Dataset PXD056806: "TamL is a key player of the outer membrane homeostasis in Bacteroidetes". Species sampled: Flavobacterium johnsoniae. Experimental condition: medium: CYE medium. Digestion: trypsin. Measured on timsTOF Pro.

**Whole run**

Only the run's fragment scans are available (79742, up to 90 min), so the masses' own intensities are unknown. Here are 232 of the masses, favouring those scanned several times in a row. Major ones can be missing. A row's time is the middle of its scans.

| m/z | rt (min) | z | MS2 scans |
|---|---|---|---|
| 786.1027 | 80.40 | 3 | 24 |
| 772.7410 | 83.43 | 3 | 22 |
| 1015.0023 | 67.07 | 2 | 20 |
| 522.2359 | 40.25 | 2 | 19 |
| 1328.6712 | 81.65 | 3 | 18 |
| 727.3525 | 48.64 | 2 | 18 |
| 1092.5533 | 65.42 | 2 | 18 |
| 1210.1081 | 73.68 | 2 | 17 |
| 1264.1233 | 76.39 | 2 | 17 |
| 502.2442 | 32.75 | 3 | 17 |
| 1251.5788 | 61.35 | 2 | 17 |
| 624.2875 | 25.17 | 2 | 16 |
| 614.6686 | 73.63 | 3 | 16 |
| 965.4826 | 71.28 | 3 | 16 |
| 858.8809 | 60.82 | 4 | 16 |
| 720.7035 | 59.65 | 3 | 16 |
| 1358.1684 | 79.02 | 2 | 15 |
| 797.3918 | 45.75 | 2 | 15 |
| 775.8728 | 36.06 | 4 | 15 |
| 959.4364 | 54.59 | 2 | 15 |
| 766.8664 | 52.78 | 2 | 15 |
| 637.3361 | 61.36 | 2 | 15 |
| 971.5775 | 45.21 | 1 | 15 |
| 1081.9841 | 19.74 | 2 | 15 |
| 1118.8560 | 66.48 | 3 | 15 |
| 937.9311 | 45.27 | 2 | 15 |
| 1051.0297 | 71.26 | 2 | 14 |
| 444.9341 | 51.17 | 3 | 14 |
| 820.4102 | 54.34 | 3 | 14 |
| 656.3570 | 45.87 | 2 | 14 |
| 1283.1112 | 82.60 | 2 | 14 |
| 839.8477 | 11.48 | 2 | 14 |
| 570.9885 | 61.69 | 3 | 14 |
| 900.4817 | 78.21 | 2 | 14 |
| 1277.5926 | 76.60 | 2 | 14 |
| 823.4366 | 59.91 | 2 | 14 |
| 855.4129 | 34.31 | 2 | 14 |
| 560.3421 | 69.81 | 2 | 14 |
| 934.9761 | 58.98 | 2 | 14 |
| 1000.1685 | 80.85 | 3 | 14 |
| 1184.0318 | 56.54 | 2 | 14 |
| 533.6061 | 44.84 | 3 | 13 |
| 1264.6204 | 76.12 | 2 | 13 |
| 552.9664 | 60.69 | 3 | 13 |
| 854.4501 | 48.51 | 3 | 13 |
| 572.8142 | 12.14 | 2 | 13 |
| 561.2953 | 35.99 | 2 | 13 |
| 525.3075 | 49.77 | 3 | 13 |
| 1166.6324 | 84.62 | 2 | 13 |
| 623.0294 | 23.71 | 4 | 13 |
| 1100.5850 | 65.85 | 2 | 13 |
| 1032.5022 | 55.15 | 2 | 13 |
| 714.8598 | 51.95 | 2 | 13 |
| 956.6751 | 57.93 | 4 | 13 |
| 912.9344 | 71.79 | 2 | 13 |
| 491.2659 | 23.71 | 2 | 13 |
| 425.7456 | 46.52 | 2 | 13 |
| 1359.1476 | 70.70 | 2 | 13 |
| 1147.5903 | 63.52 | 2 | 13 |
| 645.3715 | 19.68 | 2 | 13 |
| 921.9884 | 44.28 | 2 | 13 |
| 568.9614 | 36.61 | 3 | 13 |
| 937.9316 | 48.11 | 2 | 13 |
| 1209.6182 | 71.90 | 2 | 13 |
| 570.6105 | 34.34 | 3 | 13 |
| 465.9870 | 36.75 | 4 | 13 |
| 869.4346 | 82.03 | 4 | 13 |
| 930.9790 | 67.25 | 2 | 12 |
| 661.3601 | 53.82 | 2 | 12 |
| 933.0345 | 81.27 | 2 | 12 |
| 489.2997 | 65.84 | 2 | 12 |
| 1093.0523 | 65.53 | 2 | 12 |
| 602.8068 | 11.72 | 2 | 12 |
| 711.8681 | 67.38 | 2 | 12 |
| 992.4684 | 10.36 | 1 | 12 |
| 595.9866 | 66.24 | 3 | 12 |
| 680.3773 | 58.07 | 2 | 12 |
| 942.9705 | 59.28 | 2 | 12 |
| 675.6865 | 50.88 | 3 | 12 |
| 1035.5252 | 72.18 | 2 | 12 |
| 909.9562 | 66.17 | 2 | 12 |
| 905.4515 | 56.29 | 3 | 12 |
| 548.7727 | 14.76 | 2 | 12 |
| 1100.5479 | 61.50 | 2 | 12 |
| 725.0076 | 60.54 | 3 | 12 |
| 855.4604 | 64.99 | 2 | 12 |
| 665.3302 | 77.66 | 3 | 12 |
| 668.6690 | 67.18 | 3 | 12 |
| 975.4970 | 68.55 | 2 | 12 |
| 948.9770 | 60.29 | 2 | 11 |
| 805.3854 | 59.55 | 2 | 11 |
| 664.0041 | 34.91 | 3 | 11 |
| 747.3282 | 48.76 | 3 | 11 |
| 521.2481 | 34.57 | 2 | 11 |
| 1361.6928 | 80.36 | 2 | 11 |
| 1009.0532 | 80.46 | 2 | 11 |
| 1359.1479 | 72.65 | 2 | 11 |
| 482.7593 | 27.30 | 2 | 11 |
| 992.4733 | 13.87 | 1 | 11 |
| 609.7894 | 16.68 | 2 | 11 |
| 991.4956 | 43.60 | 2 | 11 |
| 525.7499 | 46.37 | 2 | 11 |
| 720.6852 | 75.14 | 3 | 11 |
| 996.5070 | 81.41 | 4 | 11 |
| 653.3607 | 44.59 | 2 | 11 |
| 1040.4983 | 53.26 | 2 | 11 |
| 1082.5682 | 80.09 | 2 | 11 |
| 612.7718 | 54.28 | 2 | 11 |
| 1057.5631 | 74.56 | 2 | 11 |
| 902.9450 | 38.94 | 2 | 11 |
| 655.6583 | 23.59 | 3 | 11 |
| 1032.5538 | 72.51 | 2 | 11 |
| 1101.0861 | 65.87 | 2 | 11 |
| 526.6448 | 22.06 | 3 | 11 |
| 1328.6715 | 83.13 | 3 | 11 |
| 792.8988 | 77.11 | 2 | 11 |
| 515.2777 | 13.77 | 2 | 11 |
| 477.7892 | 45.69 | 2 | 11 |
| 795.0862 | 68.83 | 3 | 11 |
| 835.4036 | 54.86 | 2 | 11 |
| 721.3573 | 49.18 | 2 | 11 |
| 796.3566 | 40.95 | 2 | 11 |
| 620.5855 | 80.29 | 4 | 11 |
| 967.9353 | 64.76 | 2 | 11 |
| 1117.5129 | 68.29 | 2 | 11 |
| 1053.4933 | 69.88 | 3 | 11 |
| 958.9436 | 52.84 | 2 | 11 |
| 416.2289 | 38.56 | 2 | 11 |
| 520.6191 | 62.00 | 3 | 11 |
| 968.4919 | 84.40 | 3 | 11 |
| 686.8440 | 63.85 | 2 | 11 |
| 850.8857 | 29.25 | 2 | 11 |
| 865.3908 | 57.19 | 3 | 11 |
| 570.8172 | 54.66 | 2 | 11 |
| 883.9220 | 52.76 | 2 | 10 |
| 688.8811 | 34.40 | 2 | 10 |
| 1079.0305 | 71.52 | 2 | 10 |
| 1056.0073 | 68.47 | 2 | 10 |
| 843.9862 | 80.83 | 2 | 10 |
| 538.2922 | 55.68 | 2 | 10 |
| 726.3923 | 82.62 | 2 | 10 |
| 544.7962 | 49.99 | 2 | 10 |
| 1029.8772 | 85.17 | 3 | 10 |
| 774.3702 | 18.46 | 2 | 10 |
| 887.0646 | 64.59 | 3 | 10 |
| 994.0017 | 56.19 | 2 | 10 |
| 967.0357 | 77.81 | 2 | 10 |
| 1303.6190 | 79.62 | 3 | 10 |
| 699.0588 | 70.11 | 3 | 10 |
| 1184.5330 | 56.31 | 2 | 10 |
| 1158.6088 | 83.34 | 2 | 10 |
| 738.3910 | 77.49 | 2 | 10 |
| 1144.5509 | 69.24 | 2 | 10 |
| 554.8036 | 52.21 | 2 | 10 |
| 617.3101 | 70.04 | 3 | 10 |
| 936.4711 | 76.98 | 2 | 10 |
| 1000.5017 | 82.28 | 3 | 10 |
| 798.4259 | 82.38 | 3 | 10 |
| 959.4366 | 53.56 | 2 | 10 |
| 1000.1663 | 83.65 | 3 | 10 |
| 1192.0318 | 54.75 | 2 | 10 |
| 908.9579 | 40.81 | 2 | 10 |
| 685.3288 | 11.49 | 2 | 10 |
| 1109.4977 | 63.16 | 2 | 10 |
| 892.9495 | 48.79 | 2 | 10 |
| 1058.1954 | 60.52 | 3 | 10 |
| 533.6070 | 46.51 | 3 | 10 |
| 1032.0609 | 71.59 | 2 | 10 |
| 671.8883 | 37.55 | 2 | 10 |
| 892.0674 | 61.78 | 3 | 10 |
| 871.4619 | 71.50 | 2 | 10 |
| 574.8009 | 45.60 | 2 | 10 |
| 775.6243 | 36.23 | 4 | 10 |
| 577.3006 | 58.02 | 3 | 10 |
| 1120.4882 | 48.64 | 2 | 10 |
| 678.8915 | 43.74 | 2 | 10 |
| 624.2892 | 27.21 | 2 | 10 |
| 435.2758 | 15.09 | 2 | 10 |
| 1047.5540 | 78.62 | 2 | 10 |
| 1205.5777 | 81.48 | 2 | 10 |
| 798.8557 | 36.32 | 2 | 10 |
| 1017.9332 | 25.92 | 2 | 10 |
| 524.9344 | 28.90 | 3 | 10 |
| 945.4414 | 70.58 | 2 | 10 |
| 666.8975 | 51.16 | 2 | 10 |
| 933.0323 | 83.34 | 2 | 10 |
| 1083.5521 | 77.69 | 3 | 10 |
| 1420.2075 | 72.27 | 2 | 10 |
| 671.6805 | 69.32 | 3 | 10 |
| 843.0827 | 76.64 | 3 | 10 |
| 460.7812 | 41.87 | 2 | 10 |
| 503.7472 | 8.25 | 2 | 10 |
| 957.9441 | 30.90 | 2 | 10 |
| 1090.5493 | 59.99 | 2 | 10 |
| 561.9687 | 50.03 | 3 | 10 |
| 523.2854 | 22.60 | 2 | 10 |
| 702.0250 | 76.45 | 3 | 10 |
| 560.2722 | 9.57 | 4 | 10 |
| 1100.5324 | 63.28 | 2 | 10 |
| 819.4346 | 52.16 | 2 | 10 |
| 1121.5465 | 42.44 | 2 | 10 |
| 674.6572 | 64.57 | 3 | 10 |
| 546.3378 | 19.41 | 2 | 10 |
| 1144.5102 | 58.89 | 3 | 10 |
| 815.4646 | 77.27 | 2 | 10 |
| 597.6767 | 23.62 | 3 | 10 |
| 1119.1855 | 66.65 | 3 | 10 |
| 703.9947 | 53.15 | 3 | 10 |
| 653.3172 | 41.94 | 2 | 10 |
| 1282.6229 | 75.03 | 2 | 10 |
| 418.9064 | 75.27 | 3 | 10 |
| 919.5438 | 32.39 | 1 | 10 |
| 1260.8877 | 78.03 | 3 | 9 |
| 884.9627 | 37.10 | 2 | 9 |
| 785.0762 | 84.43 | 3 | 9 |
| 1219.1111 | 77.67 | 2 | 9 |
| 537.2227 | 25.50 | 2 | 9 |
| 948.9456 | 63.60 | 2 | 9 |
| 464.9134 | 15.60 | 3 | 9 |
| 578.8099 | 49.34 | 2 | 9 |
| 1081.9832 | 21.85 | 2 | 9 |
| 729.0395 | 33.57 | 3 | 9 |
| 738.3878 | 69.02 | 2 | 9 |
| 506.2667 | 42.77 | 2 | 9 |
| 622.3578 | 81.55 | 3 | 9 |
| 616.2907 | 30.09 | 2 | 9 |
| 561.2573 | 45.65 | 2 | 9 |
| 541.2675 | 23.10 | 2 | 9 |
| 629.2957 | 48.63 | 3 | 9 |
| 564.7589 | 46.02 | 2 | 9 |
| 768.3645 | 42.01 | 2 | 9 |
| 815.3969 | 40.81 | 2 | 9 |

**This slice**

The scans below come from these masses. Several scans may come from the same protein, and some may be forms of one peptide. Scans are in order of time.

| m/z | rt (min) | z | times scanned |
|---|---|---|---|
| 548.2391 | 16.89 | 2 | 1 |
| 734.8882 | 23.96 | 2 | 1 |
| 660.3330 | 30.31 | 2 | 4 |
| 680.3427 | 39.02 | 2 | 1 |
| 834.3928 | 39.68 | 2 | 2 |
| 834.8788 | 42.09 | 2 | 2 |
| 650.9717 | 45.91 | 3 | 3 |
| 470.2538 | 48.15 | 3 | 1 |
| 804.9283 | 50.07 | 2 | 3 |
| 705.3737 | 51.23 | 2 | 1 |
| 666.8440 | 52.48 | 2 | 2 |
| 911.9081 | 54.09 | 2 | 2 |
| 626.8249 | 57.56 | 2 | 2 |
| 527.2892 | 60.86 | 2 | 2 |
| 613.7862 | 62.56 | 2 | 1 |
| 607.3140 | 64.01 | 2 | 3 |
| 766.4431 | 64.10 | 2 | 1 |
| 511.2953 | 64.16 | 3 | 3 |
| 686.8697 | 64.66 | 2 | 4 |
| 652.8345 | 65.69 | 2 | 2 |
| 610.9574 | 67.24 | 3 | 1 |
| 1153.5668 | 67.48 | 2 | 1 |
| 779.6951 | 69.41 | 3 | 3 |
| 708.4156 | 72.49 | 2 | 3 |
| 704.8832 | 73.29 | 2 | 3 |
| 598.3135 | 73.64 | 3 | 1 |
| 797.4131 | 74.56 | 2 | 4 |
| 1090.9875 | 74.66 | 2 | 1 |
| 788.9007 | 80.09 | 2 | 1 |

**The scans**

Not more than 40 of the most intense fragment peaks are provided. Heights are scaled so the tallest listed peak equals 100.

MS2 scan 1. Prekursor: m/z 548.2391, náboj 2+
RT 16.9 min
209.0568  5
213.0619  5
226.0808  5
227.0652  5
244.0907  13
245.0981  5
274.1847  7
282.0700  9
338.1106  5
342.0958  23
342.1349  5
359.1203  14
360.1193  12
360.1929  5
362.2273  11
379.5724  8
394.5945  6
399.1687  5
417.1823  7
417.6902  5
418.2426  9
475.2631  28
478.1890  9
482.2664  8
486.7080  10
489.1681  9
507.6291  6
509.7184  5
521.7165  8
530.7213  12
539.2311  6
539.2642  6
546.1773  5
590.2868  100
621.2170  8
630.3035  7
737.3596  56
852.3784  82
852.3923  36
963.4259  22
Labelled peaks:
* 274.1847 = y2 +VR
* 418.2426 = y4 +GS
* 475.2631 = y5 +G
* 590.2868 = y6 +D
* 737.3596 = y7 +F
* 852.3784 = y8 +D
* 244.0907 = b2 +DQ
* 359.1203 = b3 +D
* 621.2170 = b5 +FD
* 417.6902 = y8-H2O 2+
* 963.4259 = y9-NH3
* 226.0808 = b2-H2O
* 227.0652 = b2-NH3
* 342.0958 = b3-NH3
* 489.1681 = b4-NH3
* 539.2311 = parent-H2O 2+
Proposed peptide: DQDFDGGSVR 0.99
From: TonB-dependent receptor (Fjoh_2466, A5FH32)

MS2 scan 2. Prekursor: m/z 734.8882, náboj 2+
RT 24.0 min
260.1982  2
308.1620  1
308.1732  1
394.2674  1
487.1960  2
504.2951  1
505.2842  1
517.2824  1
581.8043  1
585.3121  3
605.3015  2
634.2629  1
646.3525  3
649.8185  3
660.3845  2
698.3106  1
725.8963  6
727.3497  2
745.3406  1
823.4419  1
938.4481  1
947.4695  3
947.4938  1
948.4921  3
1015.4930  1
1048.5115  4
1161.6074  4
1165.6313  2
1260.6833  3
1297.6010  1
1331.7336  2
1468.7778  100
Labelled peaks:
* 260.1982 = y2 +LK
* 646.3525 = y5 +RDD
* 947.4695 = y8 +SVD
* 1048.5115 = y9 +T
* 1161.6074 = y10 +I
* 1260.6833 = y11 +V
* 1331.7336 = y12 +A
* 308.1732 = b3 +HAV
* 823.4419 = b8
* 605.3015 = b11 2+ +RDD
* 504.2951 = b5-H2O
* 725.8963 = parent-H2O 2+
* 1468.7778 = parent
Proposed peptide: HAVITSVDRDDLK 0.99
From: Lipoyl synthase (lipA, A5FNF9)

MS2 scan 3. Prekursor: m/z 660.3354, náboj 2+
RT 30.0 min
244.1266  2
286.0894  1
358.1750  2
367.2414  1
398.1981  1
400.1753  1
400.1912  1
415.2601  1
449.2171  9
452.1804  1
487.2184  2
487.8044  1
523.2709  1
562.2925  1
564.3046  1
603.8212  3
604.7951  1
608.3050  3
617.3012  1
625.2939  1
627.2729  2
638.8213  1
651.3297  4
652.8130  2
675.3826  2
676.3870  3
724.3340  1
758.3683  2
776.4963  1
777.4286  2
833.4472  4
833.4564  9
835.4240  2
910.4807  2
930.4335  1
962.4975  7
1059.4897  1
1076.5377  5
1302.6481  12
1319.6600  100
Labelled peaks:
* 449.2171 = y4
* 562.2925 = y5 +I
* 675.3826 = y6 +L
* 833.4564 = y8 +GT
* 962.4975 = y9 +E
* 1076.5377 = y10 +N
* 244.1266 = b2 +DK
* 358.1750 = b3 +N
* 487.2184 = b4 +E
* 758.3683 = b7 +GTL
* 627.2729 = b6-H2O
* 910.4807 = b9-H2O
* 651.3297 = parent-H2O 2+
* 1319.6600 = parent
Proposed peptide: DKNEGTLIGNMK 0.99
From: Lipoprotein (SAMN05444388_105166, A0A1M5NY67)

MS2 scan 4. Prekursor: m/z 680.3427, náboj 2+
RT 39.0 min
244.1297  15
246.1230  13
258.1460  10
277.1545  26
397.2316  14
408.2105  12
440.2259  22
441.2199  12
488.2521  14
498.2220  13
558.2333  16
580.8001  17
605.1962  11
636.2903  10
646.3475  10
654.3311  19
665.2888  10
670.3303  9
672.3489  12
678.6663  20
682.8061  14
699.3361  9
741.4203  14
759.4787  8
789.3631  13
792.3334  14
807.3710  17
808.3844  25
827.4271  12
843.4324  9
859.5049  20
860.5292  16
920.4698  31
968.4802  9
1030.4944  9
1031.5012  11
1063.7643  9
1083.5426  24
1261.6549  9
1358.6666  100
Labelled peaks:
* 408.2105 = y4
* 807.3710 = y8
* 920.4698 = y9 +I
* 1083.5426 = y10 +Y
* 277.1545 = b2 +YL
* 440.2259 = b3 +Y
* 789.3631 = y8-H2O
Proposed peptide: YLYIQSPSSSSK 0.90
From: Hypothetical lipoprotein (Fjoh_1394, A5FK45)

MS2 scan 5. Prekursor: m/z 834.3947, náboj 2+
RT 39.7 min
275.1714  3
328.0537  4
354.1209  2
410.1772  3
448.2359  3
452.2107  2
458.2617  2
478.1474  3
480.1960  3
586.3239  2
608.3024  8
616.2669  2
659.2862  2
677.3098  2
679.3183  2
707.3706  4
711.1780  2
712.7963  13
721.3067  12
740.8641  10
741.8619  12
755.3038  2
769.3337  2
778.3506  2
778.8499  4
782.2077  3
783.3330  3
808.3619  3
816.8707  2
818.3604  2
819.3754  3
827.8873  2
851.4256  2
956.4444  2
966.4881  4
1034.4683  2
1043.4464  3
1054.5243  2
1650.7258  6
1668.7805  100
Labelled peaks:
* 275.1714 = y2 +QK
* 608.3024 = y5 +DAF
* 707.3706 = y6 +V
* 851.4256 = y8 +GS
* 721.3067 = y13 2+
* 712.7963 = y13-NH3 2+
* 769.3337 = y14-NH3 2+
* 1043.4464 = b10-NH3
Proposed peptide: LIC(cam)DNSNGSVDAFQK 0.90
From: Glutamyl-tRNA reductase 1 (hemA1, A5FLE3)

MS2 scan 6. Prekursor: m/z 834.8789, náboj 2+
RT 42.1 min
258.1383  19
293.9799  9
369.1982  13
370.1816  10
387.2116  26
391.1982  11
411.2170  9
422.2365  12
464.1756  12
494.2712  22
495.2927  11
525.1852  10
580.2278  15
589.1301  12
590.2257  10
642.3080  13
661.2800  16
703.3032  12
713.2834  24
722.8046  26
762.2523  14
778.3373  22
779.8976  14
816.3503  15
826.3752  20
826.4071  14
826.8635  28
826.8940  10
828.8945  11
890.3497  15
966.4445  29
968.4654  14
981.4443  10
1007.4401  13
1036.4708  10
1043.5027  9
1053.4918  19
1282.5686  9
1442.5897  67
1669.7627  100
Labelled peaks:
* 422.2365 = y3 +FQK
* 966.4445 = y9
* 1053.4918 = y10 +S
* 1282.5686 = y12 +DN
* 1442.5897 = y13 +C(cam)
* 778.3373 = y14 2+ +I
* 387.2116 = b3 +LIC(cam)
* 703.3032 = b6 +DNS
* 1036.4708 = y10-NH3
* 713.2834 = y13-NH3 2+
* 369.1982 = b3-H2O
* 826.3752 = parent-NH3 2+
Proposed peptide: LIC(cam)DNSN(deam)GSVDAFQK 0.40; alternatively LIC(cam)DNSNGSVDAFQ(deam)K 0.15; alternatively other 0.45
The fragments leave the site open.
From: Glutamyl-tRNA reductase 1 (hemA1, A5FLE3), if the peptide is right

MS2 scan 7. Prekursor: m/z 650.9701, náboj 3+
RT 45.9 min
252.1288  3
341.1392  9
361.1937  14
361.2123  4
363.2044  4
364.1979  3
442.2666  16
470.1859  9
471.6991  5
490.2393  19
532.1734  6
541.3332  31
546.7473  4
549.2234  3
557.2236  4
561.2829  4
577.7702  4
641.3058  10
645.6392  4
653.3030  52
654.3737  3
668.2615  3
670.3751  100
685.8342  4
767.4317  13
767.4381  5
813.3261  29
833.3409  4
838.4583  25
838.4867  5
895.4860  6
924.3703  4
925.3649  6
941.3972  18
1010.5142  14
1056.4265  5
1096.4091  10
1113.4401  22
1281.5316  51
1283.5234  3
Labelled peaks:
* 361.1937 = y2 +WR
* 490.2393 = y3 +E
* 653.3030 = y4 +Y
* 813.3261 = y5 +C(cam)
* 941.3972 = y6 +Q
* 1056.4265 = y7 +D
* 1113.4401 = y8 +G
* 557.2236 = y8 2+
* 1281.5316 = y10 +PA
* 442.2666 = b4
* 541.3332 = b5 +V
* 670.3751 = b6 +E
* 767.4317 = b7 +P
* 838.4583 = b8 +A
* 895.4860 = b9 +G
* 1010.5142 = b10 +D
* 924.3703 = y6-NH3
* 1096.4091 = y8-NH3
* 561.2829 = b11-NH3 2+
Proposed peptide: KAEIVEPAGDQC(cam)YEWR 0.99
From: Lipoprotein (SAMN05444388_105166, A0A1M5NY67)

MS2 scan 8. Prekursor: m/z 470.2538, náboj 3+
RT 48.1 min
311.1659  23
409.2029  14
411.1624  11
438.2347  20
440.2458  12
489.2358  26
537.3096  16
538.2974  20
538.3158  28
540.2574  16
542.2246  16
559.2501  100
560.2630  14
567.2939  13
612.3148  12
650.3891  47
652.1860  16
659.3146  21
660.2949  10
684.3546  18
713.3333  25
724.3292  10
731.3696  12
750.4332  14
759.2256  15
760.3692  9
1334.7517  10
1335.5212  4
Labelled peaks:
* 438.2347 = y4
* 537.3096 = y5 +V
* 650.3891 = y6 +I
* 559.2501 = b5
* 542.2246 = b5-NH3
Proposed peptide: REGTDVTIVSFGK 0.90
From: Pyruvate dehydrogenase E1 component beta subunit (SAMN05444388_101466, A0A1B2TXN7)

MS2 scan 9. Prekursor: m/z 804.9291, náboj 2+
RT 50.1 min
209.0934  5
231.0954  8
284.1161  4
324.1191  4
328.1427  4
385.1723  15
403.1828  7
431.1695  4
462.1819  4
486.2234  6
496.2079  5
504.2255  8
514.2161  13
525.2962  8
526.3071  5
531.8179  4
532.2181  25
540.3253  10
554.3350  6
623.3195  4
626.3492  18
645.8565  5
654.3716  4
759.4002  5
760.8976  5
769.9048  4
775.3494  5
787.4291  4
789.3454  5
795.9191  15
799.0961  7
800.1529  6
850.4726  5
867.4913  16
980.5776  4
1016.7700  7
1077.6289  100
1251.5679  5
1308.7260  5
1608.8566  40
Labelled peaks:
* 525.2962 = y5
* 626.3492 = y6 +T
* 867.4913 = y8 +QI
* 980.5776 = y9 +I
* 1077.6289 = y10 +P
* 654.3716 = y12 2+ +TE
* 403.1828 = b4
* 532.2181 = b5 +E
* 850.4726 = y8-NH3
* 645.8565 = y12-NH3 2+
* 760.8976 = y14-NH3 2+
* 385.1723 = b4-H2O
* 514.2161 = b5-H2O
* 504.2255 = a5
* 795.9191 = parent-H2O 2+
* 231.0954 = int(TE)
Proposed peptide: ATETEPIQITPSPPK 0.99
From: Lipoprotein (SAMN05444388_105166, A0A1M5NY67)

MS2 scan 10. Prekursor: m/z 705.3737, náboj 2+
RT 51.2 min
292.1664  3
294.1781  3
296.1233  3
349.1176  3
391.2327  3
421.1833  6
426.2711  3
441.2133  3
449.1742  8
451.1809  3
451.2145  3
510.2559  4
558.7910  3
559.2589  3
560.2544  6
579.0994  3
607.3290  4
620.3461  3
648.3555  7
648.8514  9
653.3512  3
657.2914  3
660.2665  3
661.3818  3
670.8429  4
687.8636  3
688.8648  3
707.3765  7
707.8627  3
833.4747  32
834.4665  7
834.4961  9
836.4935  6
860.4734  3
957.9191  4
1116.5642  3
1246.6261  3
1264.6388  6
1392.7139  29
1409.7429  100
Labelled peaks:
* 294.1781 = y2 +FK
* 510.2559 = y4 +ES
* 833.4747 = y7 +PLL
* 648.3555 = y11 2+
* 449.1742 = b4
* 1116.5642 = b10
* 558.7910 = b10 2+
* 559.2589 = b5-H2O
* 560.2544 = b5-NH3
* 657.2914 = b6-NH3
* 1246.6261 = b11-NH3
* 421.1833 = a4
* 1409.7429 = parent
* 648.8514 = y11 2+ 13C
Proposed peptide: NGNYKPLLESFK 0.90
From: Aspartate kinase (SAMN05444388_101444, A0A1M5GK88)

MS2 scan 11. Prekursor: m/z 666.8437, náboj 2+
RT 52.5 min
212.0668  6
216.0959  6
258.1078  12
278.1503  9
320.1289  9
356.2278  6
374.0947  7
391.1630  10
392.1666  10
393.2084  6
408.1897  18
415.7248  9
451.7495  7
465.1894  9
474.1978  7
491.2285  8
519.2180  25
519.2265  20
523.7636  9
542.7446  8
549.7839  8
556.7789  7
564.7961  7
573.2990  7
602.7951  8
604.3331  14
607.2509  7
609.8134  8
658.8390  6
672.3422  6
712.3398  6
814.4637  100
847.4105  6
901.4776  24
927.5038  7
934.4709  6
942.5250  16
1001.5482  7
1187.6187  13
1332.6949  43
Labelled peaks:
* 604.3331 = y5
* 814.4637 = y7 +PL
* 942.5250 = y8 +Q
* 564.7961 = y10 2+ +DA
* 320.1289 = b3 +FGD
* 391.1630 = b4 +A
* 519.2180 = b5 +Q
* 712.3398 = b7-NH3
* 491.2285 = a5
Proposed peptide: FGDAQPLEQLSK 0.90
From: Aspartate kinase (SAMN05444388_101444, A0A1M5GK88)

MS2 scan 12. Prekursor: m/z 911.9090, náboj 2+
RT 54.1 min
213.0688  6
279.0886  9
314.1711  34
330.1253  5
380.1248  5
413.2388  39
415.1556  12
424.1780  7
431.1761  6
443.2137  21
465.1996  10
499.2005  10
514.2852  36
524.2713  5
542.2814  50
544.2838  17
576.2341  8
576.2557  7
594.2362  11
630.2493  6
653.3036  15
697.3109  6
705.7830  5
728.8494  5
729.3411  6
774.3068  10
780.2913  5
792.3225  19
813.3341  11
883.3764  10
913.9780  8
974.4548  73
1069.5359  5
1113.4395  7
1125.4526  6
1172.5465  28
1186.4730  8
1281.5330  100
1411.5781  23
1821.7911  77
Compared with scan 7, this peptide measures about 128.09 Da lighter. Shared peaks include scan 7's y4, y5, y8 and y10. Moved by the same mass: scan 7's b5 to 413.2388 (b4 here), b6 to 542.2814 (b5 here).
Labelled peaks:
* 653.3036 = y4
* 813.3341 = y5 +C(cam)
* 1113.4395 = y8 +GDQ
* 1281.5330 = y10 +PA
* 705.7830 = y11 2+ +E
* 314.1711 = b3 +AEI
* 413.2388 = b4 +V
* 542.2814 = b5 +E
* 524.2713 = b5-H2O
* 514.2852 = a5
Proposed peptide: AEIVEPAGDQC(cam)YEWR 0.90
From: Lipoprotein (SAMN05444388_105166, A0A1M5NY67)

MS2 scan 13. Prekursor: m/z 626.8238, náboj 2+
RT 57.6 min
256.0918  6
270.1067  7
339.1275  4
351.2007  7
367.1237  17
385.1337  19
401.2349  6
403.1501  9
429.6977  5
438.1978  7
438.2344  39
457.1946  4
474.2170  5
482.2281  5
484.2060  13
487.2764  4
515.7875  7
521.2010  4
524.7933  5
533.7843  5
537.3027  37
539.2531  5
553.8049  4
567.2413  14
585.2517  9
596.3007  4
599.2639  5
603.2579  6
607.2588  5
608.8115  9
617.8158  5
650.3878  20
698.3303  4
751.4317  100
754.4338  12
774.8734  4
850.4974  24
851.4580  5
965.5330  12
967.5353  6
Compared with scan 8, the neutral mass is about 156.11 Da lighter. The peaks in common include that scan's y4, y5 and y6. Moved by the same mass: scan 8's b5 to 403.1501 (b4 here).
Labelled peaks:
* 351.2007 = y3 +FGK
* 438.2344 = y4 +S
* 537.3027 = y5 +V
* 650.3878 = y6 +I
* 751.4317 = y7 +T
* 850.4974 = y8 +V
* 965.5330 = y9 +D
* 533.7843 = y10 2+ +T
* 403.1501 = b4
* 603.2579 = b6 +VT
* 524.7933 = y10-H2O 2+
* 270.1067 = b3-H2O
* 385.1337 = b4-H2O
* 484.2060 = b5-H2O
* 585.2517 = b6-H2O
* 698.3303 = b7-H2O
* 617.8158 = parent-H2O 2+
Proposed peptide: EGTDVTIVSFGK 0.99
From: Pyruvate dehydrogenase E1 component beta subunit (SAMN05444388_101466, A0A1B2TXN7)

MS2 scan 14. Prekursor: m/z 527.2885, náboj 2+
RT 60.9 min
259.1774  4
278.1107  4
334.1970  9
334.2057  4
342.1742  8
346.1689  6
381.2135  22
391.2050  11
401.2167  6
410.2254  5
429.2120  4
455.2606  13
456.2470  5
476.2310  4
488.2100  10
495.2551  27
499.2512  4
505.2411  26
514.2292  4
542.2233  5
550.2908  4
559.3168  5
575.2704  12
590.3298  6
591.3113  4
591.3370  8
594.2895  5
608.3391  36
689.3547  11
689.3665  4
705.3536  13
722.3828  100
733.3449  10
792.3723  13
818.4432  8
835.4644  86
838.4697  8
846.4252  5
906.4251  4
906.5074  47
Labelled peaks:
* 381.2135 = y3 +YAK
* 495.2551 = y4 +N
* 608.3391 = y5 +L
* 722.3828 = y6 +N
* 835.4644 = y7 +L
* 906.5074 = y8 +A
* 559.3168 = b5
* 591.3113 = y5-NH3
* 705.3536 = y6-NH3
* 818.4432 = y7-NH3
* 429.2120 = b4-NH3
* 278.1107 = int(NY)
* 342.1742 = int(NLN)
* 455.2606 = int(LNLN)
* 505.2411 = int(NLNY)
Proposed peptide: FALNLNYAK 0.99
From: TonB-dependent receptor (Fjoh_2466, A5FH32)

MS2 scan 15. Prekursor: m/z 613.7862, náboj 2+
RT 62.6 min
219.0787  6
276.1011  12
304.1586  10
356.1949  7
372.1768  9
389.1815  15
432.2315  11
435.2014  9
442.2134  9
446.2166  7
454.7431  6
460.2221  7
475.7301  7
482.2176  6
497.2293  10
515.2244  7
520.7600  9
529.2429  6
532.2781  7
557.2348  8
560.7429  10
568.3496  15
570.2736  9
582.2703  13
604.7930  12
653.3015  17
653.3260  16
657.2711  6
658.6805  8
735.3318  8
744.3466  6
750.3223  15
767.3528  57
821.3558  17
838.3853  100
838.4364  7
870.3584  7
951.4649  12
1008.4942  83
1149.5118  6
Labelled peaks:
* 304.1586 = y2 +ER
* 435.2014 = y3 +M
* 582.2703 = y4 +F
* 653.3015 = y5 +A
* 767.3528 = y6 +N
* 838.3853 = y7 +A
* 951.4649 = y8 +L
* 1008.4942 = y9 +G
* 570.2736 = y10 2+ +M
* 219.0787 = b2 +SM
* 276.1011 = b3 +G
* 389.1815 = b4 +L
* 460.2221 = b5 +A
* 750.3223 = y6-NH3
* 821.3558 = y7-NH3
* 442.2134 = b5-H2O
* 557.2348 = b6-NH3
* 604.7930 = parent-H2O 2+
* 356.1949 = int(GLAN)
Proposed peptide: SMGLANAFMER 0.99
From: Glutamyl-tRNA reductase 1 (hemA1, A5FLE3)

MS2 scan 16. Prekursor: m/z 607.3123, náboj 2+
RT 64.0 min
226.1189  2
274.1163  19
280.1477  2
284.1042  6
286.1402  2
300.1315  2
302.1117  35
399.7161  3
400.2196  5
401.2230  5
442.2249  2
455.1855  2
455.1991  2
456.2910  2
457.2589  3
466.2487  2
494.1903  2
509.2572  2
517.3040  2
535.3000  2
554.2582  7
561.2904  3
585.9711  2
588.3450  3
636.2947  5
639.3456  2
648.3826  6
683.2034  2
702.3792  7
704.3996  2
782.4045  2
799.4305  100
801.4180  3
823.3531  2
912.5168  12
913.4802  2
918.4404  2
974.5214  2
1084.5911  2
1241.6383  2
Labelled peaks:
* 517.3040 = y5
* 702.3792 = y7 +NA
* 799.4305 = y8 +P
* 400.2196 = y8 2+
* 912.5168 = y9 +L
* 302.1117 = b2 +DW
* 782.4045 = y8-NH3
* 284.1042 = b2-H2O
* 274.1163 = a2
* 455.1855 = int(PNAGD)
* 554.2582 = int(PNAGDV)
Proposed peptide: DWLPNAGDVVK 0.99
From: Pyruvate dehydrogenase E1 component beta subunit (SAMN05444388_101466, A0A1B2TXN7)

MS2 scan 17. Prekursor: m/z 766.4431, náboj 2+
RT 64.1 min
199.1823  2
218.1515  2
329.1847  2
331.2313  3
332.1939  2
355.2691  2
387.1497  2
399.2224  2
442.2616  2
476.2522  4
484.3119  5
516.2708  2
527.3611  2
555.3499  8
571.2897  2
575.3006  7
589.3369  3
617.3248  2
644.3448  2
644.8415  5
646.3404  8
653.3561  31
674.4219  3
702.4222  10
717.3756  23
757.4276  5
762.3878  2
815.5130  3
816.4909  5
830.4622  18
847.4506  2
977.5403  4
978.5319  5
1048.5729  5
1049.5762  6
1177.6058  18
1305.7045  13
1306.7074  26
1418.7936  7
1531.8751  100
Labelled peaks:
* 218.1515 = y2 +AK
* 331.2313 = y3 +L
* 575.3006 = y5 +DE
* 646.3404 = y6 +A
* 717.3756 = y7 +A
* 830.4622 = y8 +I
* 977.5403 = y9 +F
* 1048.5729 = y10 +A
* 1177.6058 = y11 +E
* 1305.7045 = y12 +K
* 653.3561 = y12 2+
* 1418.7936 = y13 +I
* 355.2691 = b3 +IIK
* 484.3119 = b4 +E
* 555.3499 = b5 +A
* 702.4222 = b6 +F
* 815.5130 = b7 +I
* 442.2616 = y4-H2O
* 516.2708 = y10-NH3 2+
* 644.3448 = y12-H2O 2+
* 644.8415 = y12-NH3 2+
* 199.1823 = a2
* 674.4219 = a6
* 757.4276 = parent-H2O 2+
* 1531.8751 = parent
* 329.1847 = int(KEA)
* 332.1939 = int(AFI)
* 387.1497 = int(AADE)
* 476.2522 = int(KEAF)
* 1049.5762 = y10 13C
Proposed peptide: IIKEAFIAADELAK 0.99
From: Pyruvate dehydrogenase E1 component beta subunit (SAMN05444388_101466, A0A1B2TXN7)

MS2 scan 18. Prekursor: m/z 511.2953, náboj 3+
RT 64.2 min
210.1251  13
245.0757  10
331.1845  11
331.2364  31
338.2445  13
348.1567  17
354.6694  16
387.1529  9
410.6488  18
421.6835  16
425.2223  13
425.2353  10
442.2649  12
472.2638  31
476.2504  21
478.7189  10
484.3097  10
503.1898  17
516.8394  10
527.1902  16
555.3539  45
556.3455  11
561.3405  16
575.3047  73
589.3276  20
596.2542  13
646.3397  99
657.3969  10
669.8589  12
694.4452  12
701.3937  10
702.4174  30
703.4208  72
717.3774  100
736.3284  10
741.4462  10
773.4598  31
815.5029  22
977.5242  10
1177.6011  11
Same neutral mass as scan 17, at another charge and at about the same time. Recurring here: scan 17's b6, b7, y3, y5, y6, y7, y9 and y11.
Labelled peaks:
* 331.2364 = y3 +LAK
* 575.3047 = y5 +DE
* 646.3397 = y6 +A
* 717.3774 = y7 +A
* 977.5242 = y9 +FI
* 1177.6011 = y11 +EA
* 484.3097 = b4
* 555.3539 = b5 +A
* 702.4174 = b6 +F
* 815.5029 = b7 +I
* 442.2649 = y4-H2O
* 701.3937 = y13-NH3 2+
* 338.2445 = b3-NH3
* 245.0757 = int(DE)
* 348.1567 = int(EAF)
* 387.1529 = int(AADE)
* 476.2504 = int(KEAF)
Proposed peptide: IIKEAFIAADELAK 0.99
From: Pyruvate dehydrogenase E1 component beta subunit (SAMN05444388_101466, A0A1B2TXN7)

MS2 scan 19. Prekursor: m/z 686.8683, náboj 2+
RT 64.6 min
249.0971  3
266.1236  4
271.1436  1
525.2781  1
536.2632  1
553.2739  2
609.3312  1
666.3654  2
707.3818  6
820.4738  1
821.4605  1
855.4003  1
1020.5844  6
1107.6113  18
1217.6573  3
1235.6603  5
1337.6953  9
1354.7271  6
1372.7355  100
Labelled peaks:
* 707.3818 = y6
* 820.4738 = y7 +I
* 1020.5844 = y9 +SL
* 1107.6113 = y10 +S
* 1235.6603 = y11 +Q
* 266.1236 = b2 +HQ
* 553.2739 = b5 +SSL
* 666.3654 = b6 +I
* 1217.6573 = y11-H2O
* 609.3312 = y11-H2O 2+
* 249.0971 = b2-NH3
* 525.2781 = a5
* 1372.7355 = parent
Proposed peptide: HQSSLINLFGTR 0.90
From: TonB-dependent receptor (Fjoh_2466, A5FH32)

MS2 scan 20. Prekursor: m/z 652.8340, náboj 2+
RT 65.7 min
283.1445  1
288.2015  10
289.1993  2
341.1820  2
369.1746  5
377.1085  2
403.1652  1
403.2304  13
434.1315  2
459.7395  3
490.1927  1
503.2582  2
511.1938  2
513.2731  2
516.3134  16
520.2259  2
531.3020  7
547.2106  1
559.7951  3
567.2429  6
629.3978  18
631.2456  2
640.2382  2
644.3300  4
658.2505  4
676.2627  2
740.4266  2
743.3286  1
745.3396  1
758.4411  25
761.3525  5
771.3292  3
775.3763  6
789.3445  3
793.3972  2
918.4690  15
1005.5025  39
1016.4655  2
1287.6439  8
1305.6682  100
Labelled peaks:
* 288.2015 = y2 +LR
* 403.2304 = y3 +D
* 516.3134 = y4 +I
* 629.3978 = y5 +I
* 758.4411 = y6 +E
* 918.4690 = y7 +C(cam)
* 459.7395 = y7 2+
* 1005.5025 = y8 +S
* 503.2582 = y8 2+
* 559.7951 = y9 2+ +I
* 676.2627 = b6
* 789.3445 = b7 +I
* 740.4266 = y6-H2O
* 369.1746 = b4-H2O
* 658.2505 = b6-H2O
* 771.3292 = b7-H2O
* 761.3525 = a7
* 403.1652 = int(C(cam)EI)
* 490.1927 = int(ISC(cam)E)
Proposed peptide: EGISC(cam)EIIDLR 0.99
From: Pyruvate dehydrogenase E1 component beta subunit (SAMN05444388_101466, A0A1B2TXN7)

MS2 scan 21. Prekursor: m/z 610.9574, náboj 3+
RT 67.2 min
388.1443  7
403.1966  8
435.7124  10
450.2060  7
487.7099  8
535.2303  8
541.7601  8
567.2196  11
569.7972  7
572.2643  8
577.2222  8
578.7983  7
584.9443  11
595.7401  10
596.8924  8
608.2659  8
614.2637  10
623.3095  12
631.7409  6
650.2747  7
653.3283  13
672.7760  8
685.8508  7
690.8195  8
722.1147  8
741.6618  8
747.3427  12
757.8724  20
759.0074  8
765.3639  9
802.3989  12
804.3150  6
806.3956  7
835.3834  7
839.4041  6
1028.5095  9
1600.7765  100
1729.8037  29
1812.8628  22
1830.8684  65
Labelled peaks:
* 653.3283 = y6
* 1028.5095 = y9 +FDL
* 578.7983 = y10 2+ +K
* 1600.7765 = y15
* 1729.8037 = y16 +E
* 569.7972 = y10-H2O 2+
* 1830.8684 = parent
Proposed peptide: TESGGGWKFDLSNTFGK 0.90
From: TonB-dependent receptor (Fjoh_2466, A5FH32)

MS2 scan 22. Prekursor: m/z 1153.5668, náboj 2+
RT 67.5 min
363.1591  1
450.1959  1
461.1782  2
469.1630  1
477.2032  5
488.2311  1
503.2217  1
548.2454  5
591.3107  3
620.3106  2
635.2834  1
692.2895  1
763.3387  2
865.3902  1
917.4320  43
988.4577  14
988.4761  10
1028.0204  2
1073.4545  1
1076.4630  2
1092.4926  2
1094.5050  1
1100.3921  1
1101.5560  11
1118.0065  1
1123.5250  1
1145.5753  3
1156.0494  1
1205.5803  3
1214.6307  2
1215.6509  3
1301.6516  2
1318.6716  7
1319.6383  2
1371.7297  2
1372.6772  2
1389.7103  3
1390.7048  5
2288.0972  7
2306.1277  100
Labelled peaks:
* 591.3107 = y5
* 917.4320 = y8 +PND
* 988.4761 = y9 +A
* 1101.5560 = y10 +L
* 1214.6307 = y11 +L
* 363.1591 = b3 +TNF
* 477.2032 = b4 +N
* 548.2454 = b5 +A
* 635.2834 = b6 +S
* 692.2895 = b7 +G
* 763.3387 = b8 +A
* 1092.4926 = b11 +TEV
* 1205.5803 = b12 +L
* 1318.6716 = b13 +L
* 1389.7103 = b14 +A
* 1301.6516 = b13-NH3
* 1372.6772 = b14-NH3
* 2306.1277 = parent
* 1390.7048 = b14 13C
Proposed peptide: TNFNASGATEVLLAPNDSEVTR 0.99
From: TonB-dependent receptor (Fjoh_2466, A5FH32)

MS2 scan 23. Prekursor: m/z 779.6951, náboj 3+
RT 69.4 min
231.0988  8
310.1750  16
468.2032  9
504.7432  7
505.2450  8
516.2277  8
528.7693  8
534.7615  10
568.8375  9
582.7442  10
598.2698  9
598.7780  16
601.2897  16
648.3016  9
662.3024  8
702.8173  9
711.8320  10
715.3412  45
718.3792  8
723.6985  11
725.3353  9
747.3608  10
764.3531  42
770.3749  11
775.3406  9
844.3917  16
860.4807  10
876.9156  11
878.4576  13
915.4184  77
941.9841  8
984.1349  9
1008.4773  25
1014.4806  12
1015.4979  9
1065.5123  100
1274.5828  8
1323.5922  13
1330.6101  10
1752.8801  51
Labelled peaks:
* 310.1750 = y2 +YK
* 715.3412 = y6
* 844.3917 = y7 +E
* 915.4184 = y8 +A
* 1014.4806 = y9 +V
* 601.2897 = b5
* 764.3531 = b6 +Y
* 1008.4773 = b8 +LM
* 504.7432 = b8 2+
* 1065.5123 = b9 +G
* 1323.5922 = b11 +EE
* 662.3024 = b11 2+
* 711.8320 = b12 2+ +V
* 747.3608 = b13 2+ +A
* 702.8173 = b12-H2O 2+
* 505.2450 = b8 2+ 13C
Proposed peptide: RDESIYLMGEEVAEYNGAYK 0.90
From: Pyruvate dehydrogenase E1 component beta subunit (SAMN05444388_101466, A0A1B2TXN7)

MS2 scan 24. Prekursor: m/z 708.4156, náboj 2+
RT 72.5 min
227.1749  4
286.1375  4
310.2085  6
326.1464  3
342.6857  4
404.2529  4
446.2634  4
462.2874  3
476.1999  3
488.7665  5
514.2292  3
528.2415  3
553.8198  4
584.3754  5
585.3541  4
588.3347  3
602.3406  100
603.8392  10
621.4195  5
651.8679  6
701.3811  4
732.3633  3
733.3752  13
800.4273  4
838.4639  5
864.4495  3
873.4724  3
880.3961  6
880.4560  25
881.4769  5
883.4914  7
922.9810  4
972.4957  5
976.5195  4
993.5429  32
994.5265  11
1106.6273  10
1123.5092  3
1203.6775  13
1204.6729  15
Labelled peaks:
* 404.2529 = y4
* 733.3752 = y7 +NNT
* 880.4560 = y8 +F
* 993.5429 = y9 +L
* 1106.6273 = y10 +I
* 553.8198 = y10 2+
* 1203.6775 = y11 +P
* 602.3406 = y11 2+
* 651.8679 = y12 2+ +V
* 310.2085 = b3 +IVP
* 976.5195 = y9-NH3
* 488.7665 = y9-NH3 2+
* 227.1749 = int(IL)
* 1204.6729 = y11 13C
Proposed peptide: IVPILFNNTVTGK 0.99
From: Aspartate kinase (SAMN05444388_101444, A0A1M5GK88)

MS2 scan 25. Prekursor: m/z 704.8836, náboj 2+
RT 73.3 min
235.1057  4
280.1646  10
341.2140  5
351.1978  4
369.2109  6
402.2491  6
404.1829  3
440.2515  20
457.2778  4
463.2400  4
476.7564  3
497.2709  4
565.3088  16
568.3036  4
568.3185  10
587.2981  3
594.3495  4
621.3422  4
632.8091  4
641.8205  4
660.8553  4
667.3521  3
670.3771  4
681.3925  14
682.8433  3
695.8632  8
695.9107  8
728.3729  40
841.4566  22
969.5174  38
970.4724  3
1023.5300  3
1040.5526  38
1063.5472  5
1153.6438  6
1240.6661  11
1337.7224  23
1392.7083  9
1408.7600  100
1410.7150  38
Labelled peaks:
* 402.2491 = y3 +NLR
* 565.3088 = y4 +Y
* 728.3729 = y5 +Y
* 841.4566 = y6 +I
* 969.5174 = y7 +Q
* 1040.5526 = y8 +A
* 1153.6438 = y9 +L
* 1240.6661 = y10 +S
* 1337.7224 = y11 +P
* 369.2109 = b4
* 440.2515 = b5 +A
* 568.3036 = b6 +Q
* 681.3925 = b7 +I
* 1023.5300 = y8-NH3
* 660.8553 = y11-NH3 2+
* 351.1978 = b4-H2O
* 1408.7600 = parent
* 497.2709 = int(PSLAQ)
Proposed peptide: APSLAQIYYNLR 0.99
From: TonB-dependent receptor (Fjoh_2466, A5FH32)

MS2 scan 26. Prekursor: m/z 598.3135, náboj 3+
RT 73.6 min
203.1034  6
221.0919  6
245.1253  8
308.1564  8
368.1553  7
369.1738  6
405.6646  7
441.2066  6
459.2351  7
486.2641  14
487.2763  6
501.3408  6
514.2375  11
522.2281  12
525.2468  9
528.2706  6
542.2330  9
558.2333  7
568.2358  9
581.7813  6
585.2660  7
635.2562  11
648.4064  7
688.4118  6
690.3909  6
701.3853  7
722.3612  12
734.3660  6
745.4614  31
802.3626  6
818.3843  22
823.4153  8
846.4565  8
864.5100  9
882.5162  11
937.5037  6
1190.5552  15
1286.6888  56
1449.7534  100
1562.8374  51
Labelled peaks:
* 501.3408 = y4
* 648.4064 = y5 +F
* 745.4614 = y6 +P
* 882.5162 = y7 +H
* 1286.6888 = y11
* 1449.7534 = y12 +Y
* 1562.8374 = y13 +I
* 203.1034 = a2
* 221.0919 = int(YG)
Proposed peptide: TEIYGFAEHPFQLIK 0.99
From: Glutamyl-tRNA reductase 1 (hemA1, A5FLE3)

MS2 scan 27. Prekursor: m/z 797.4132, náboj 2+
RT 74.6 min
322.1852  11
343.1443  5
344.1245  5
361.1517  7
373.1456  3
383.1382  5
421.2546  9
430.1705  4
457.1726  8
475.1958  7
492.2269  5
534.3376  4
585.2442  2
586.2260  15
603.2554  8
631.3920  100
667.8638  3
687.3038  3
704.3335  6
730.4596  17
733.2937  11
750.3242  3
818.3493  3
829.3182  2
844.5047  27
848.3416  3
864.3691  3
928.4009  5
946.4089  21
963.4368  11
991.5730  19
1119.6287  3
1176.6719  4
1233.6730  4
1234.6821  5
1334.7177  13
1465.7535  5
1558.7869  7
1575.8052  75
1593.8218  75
Labelled peaks:
* 322.1852 = y2 +FR
* 421.2546 = y3 +V
* 534.3376 = y4 +I
* 631.3920 = y5 +P
* 730.4596 = y6 +V
* 844.5047 = y7 +N
* 991.5730 = y8 +F
* 1119.6287 = y9 +Q
* 1233.6730 = y11 +GG
* 1334.7177 = y12 +T
* 667.8638 = y12 2+
* 1465.7535 = y13 +M
* 361.1517 = b3 +QMT
* 475.1958 = b5 +GG
* 603.2554 = b6 +Q
* 750.3242 = b7 +F
* 864.3691 = b8 +N
* 963.4368 = b9 +V
* 343.1443 = b3-H2O
* 344.1245 = b3-NH3
* 585.2442 = b6-H2O
* 586.2260 = b6-NH3
* 733.2937 = b7-NH3
* 946.4089 = b9-NH3
* 1593.8218 = parent
* 1234.6821 = y11 13C
Proposed peptide: QMTGGQFNVPIVFR 0.99
From: Pyruvate dehydrogenase E1 component beta subunit (SAMN05444388_101466, A0A1B2TXN7)

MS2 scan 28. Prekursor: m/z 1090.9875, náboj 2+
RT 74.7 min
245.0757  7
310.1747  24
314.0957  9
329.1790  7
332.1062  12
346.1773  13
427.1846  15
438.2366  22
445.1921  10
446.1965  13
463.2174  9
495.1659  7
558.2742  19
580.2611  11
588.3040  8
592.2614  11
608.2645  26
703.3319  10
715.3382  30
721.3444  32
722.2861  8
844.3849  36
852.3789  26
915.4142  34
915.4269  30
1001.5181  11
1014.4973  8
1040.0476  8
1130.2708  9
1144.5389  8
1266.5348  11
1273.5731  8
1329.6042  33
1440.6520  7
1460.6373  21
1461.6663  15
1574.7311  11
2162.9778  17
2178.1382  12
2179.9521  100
Relative to scan 23, the neutral mass is about 156.10 Da lighter. The peaks in common include that scan's y2, y6, y7, y8 and y9. Moved by the same mass: scan 23's b5 to 445.1921 (b4 here), b6 to 608.2645 (b5 here), b8 to 852.3789 (b7 here).
Labelled peaks:
* 310.1747 = y2 +YK
* 438.2366 = y4 +GA
* 715.3382 = y6 +YN
* 844.3849 = y7 +E
* 915.4269 = y8 +A
* 1014.4973 = y9 +V
* 1329.6042 = y12 +GEE
* 1460.6373 = y13 +M
* 245.0757 = b2 +DE
* 332.1062 = b3 +S
* 445.1921 = b4 +I
* 608.2645 = b5 +Y
* 721.3444 = b6 +L
* 852.3789 = b7 +M
* 1266.5348 = b11
* 314.0957 = b3-H2O
* 427.1846 = b4-H2O
* 703.3319 = b6-H2O
* 580.2611 = a5
* 463.2174 = int(VAEY)
Proposed peptide: DESIYLMGEEVAEYNGAYK 0.99
From: Pyruvate dehydrogenase E1 component beta subunit (SAMN05444388_101466, A0A1B2TXN7)

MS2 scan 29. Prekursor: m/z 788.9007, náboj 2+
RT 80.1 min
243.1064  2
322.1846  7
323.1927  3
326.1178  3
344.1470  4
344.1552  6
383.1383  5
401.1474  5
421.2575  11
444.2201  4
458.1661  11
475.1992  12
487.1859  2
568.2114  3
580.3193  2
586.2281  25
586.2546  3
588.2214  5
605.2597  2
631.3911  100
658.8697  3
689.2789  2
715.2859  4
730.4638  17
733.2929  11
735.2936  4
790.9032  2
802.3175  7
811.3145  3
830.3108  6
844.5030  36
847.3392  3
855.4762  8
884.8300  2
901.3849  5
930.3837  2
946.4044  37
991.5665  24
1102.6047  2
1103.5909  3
Relative to scan 27, the neutral mass is about 17.02 Da lighter. The peaks in common include that scan's y2, y3, y5, y6, y7 and y8. Shifted by that mass: that scan's b5 to 458.1661, b6 to 586.2281, b7 to 733.2929, b8 to 847.3392, b9 to 946.4044.
Labelled peaks:
* 322.1846 = y2 +FR
* 421.2575 = y3 +V
* 631.3911 = y5 +PI
* 730.4638 = y6 +V
* 844.5030 = y7 +N
* 991.5665 = y8 +F
* 401.1474 = b4
* 458.1661 = b5 +G
* 586.2281 = b6 +Q
* 733.2929 = b7 +F
* 847.3392 = b8 +N
* 946.4044 = b9 +V
* 1102.6047 = y9-NH3
* 580.3193 = y10-NH3 2+
* 326.1178 = b3-H2O
* 383.1383 = b4-H2O
* 568.2114 = b6-H2O
* 715.2859 = b7-H2O
* 830.3108 = b8-NH3
* 243.1064 = int(GGQ)
* 344.1552 = int(TGGQ)
Proposed peptide: (pyro)-QMTGGQFNVPIVFR 0.99
From: Pyruvate dehydrogenase E1 component beta subunit (SAMN05444388_101466, A0A1B2TXN7)

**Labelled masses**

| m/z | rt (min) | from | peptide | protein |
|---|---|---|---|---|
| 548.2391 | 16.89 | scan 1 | DQDFDGGSVR | TonB-dependent receptor (A5FH32) |
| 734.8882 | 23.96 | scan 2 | HAVITSVDRDDLK | lipA |
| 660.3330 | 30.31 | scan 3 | DKNEGTLIGNMK | Lipoprotein (A0A1M5NY67) |
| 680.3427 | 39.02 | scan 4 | YLYIQSPSSSSK | Hypothetical lipoprotein (A5FK45) |
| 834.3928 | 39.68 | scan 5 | LIC(cam)DNSNGSVDAFQK | hemA1 |
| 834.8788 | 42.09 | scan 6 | LIC(cam)DNSN(deam)GSVDAFQK (only a guess) | hemA1, if the peptide is right |
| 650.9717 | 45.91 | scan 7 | KAEIVEPAGDQC(cam)YEWR | Lipoprotein (A0A1M5NY67) |
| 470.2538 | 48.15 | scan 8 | REGTDVTIVSFGK | Pyruvate dehydrogenase E1 component beta subunit (A0A1B2TXN7) |
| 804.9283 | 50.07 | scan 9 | ATETEPIQITPSPPK | Lipoprotein (A0A1M5NY67) |
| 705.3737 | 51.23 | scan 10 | NGNYKPLLESFK | Aspartate kinase (A0A1M5GK88) |
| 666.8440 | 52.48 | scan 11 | FGDAQPLEQLSK | Aspartate kinase (A0A1M5GK88) |
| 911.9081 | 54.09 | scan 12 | AEIVEPAGDQC(cam)YEWR | Lipoprotein (A0A1M5NY67) |
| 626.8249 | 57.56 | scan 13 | EGTDVTIVSFGK | Pyruvate dehydrogenase E1 component beta subunit (A0A1B2TXN7) |
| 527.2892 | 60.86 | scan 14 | FALNLNYAK | TonB-dependent receptor (A5FH32) |
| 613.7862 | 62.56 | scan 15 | SMGLANAFMER | hemA1 |
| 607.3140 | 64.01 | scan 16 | DWLPNAGDVVK | Pyruvate dehydrogenase E1 component beta subunit (A0A1B2TXN7) |
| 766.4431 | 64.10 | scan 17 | IIKEAFIAADELAK | Pyruvate dehydrogenase E1 component beta subunit (A0A1B2TXN7) |
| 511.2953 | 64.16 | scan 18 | IIKEAFIAADELAK | Pyruvate dehydrogenase E1 component beta subunit (A0A1B2TXN7) |
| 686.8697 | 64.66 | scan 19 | HQSSLINLFGTR | TonB-dependent receptor (A5FH32) |
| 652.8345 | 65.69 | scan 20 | EGISC(cam)EIIDLR | Pyruvate dehydrogenase E1 component beta subunit (A0A1B2TXN7) |
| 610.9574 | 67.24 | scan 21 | TESGGGWKFDLSNTFGK | TonB-dependent receptor (A5FH32) |
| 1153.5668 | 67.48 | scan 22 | TNFNASGATEVLLAPNDSEVTR | TonB-dependent receptor (A5FH32) |
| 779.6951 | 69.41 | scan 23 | RDESIYLMGEEVAEYNGAYK | Pyruvate dehydrogenase E1 component beta subunit (A0A1B2TXN7) |
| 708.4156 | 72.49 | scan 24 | IVPILFNNTVTGK | Aspartate kinase (A0A1M5GK88) |
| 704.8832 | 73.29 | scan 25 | APSLAQIYYNLR | TonB-dependent receptor (A5FH32) |
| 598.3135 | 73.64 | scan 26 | TEIYGFAEHPFQLIK | hemA1 |
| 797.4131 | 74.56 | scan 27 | QMTGGQFNVPIVFR | Pyruvate dehydrogenase E1 component beta subunit (A0A1B2TXN7) |
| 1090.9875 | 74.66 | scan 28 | DESIYLMGEEVAEYNGAYK | Pyruvate dehydrogenase E1 component beta subunit (A0A1B2TXN7) |
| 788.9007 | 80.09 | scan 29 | (pyro)-QMTGGQFNVPIVFR | Pyruvate dehydrogenase E1 component beta subunit (A0A1B2TXN7) |

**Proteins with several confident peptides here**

- Scans 1, 14, 19, 21, 22 and 25: 6 peptides of TonB-dependent receptor (Fjoh_2466, A5FH32). These scans cover residues 183-194, 286-295, 410-426, 619-630, 632-653 and 785-793 of its 887 residues.
- Scans 3, 7, 9 and 12: 4 peptides of Lipoprotein (SAMN05444388_105166, A0A1M5NY67). These scans cover residues 21-51 and 81-92 of its 160 residues.
- Scans 5, 15 and 26: 3 peptides of Glutamyl-tRNA reductase 1 (hemA1, A5FLE3). These scans cover residues 61-90 and 134-144 of its 416 residues. Scan 6 may belong here too.
- Scans 8, 13, 16, 17, 18, 20, 23, 27, 28 and 29: 8 peptides of Pyruvate dehydrogenase E1 component beta subunit (SAMN05444388_101466, A0A1B2TXN7). These scans cover residues 20-39, 103-116, 199-236 and 307-317 of its 325 residues.
- Scans 10, 11 and 24: 3 peptides of Aspartate kinase (SAMN05444388_101444, A0A1M5GK88). These scans cover residues 58-69, 147-158 and 408-420 of its 804 residues.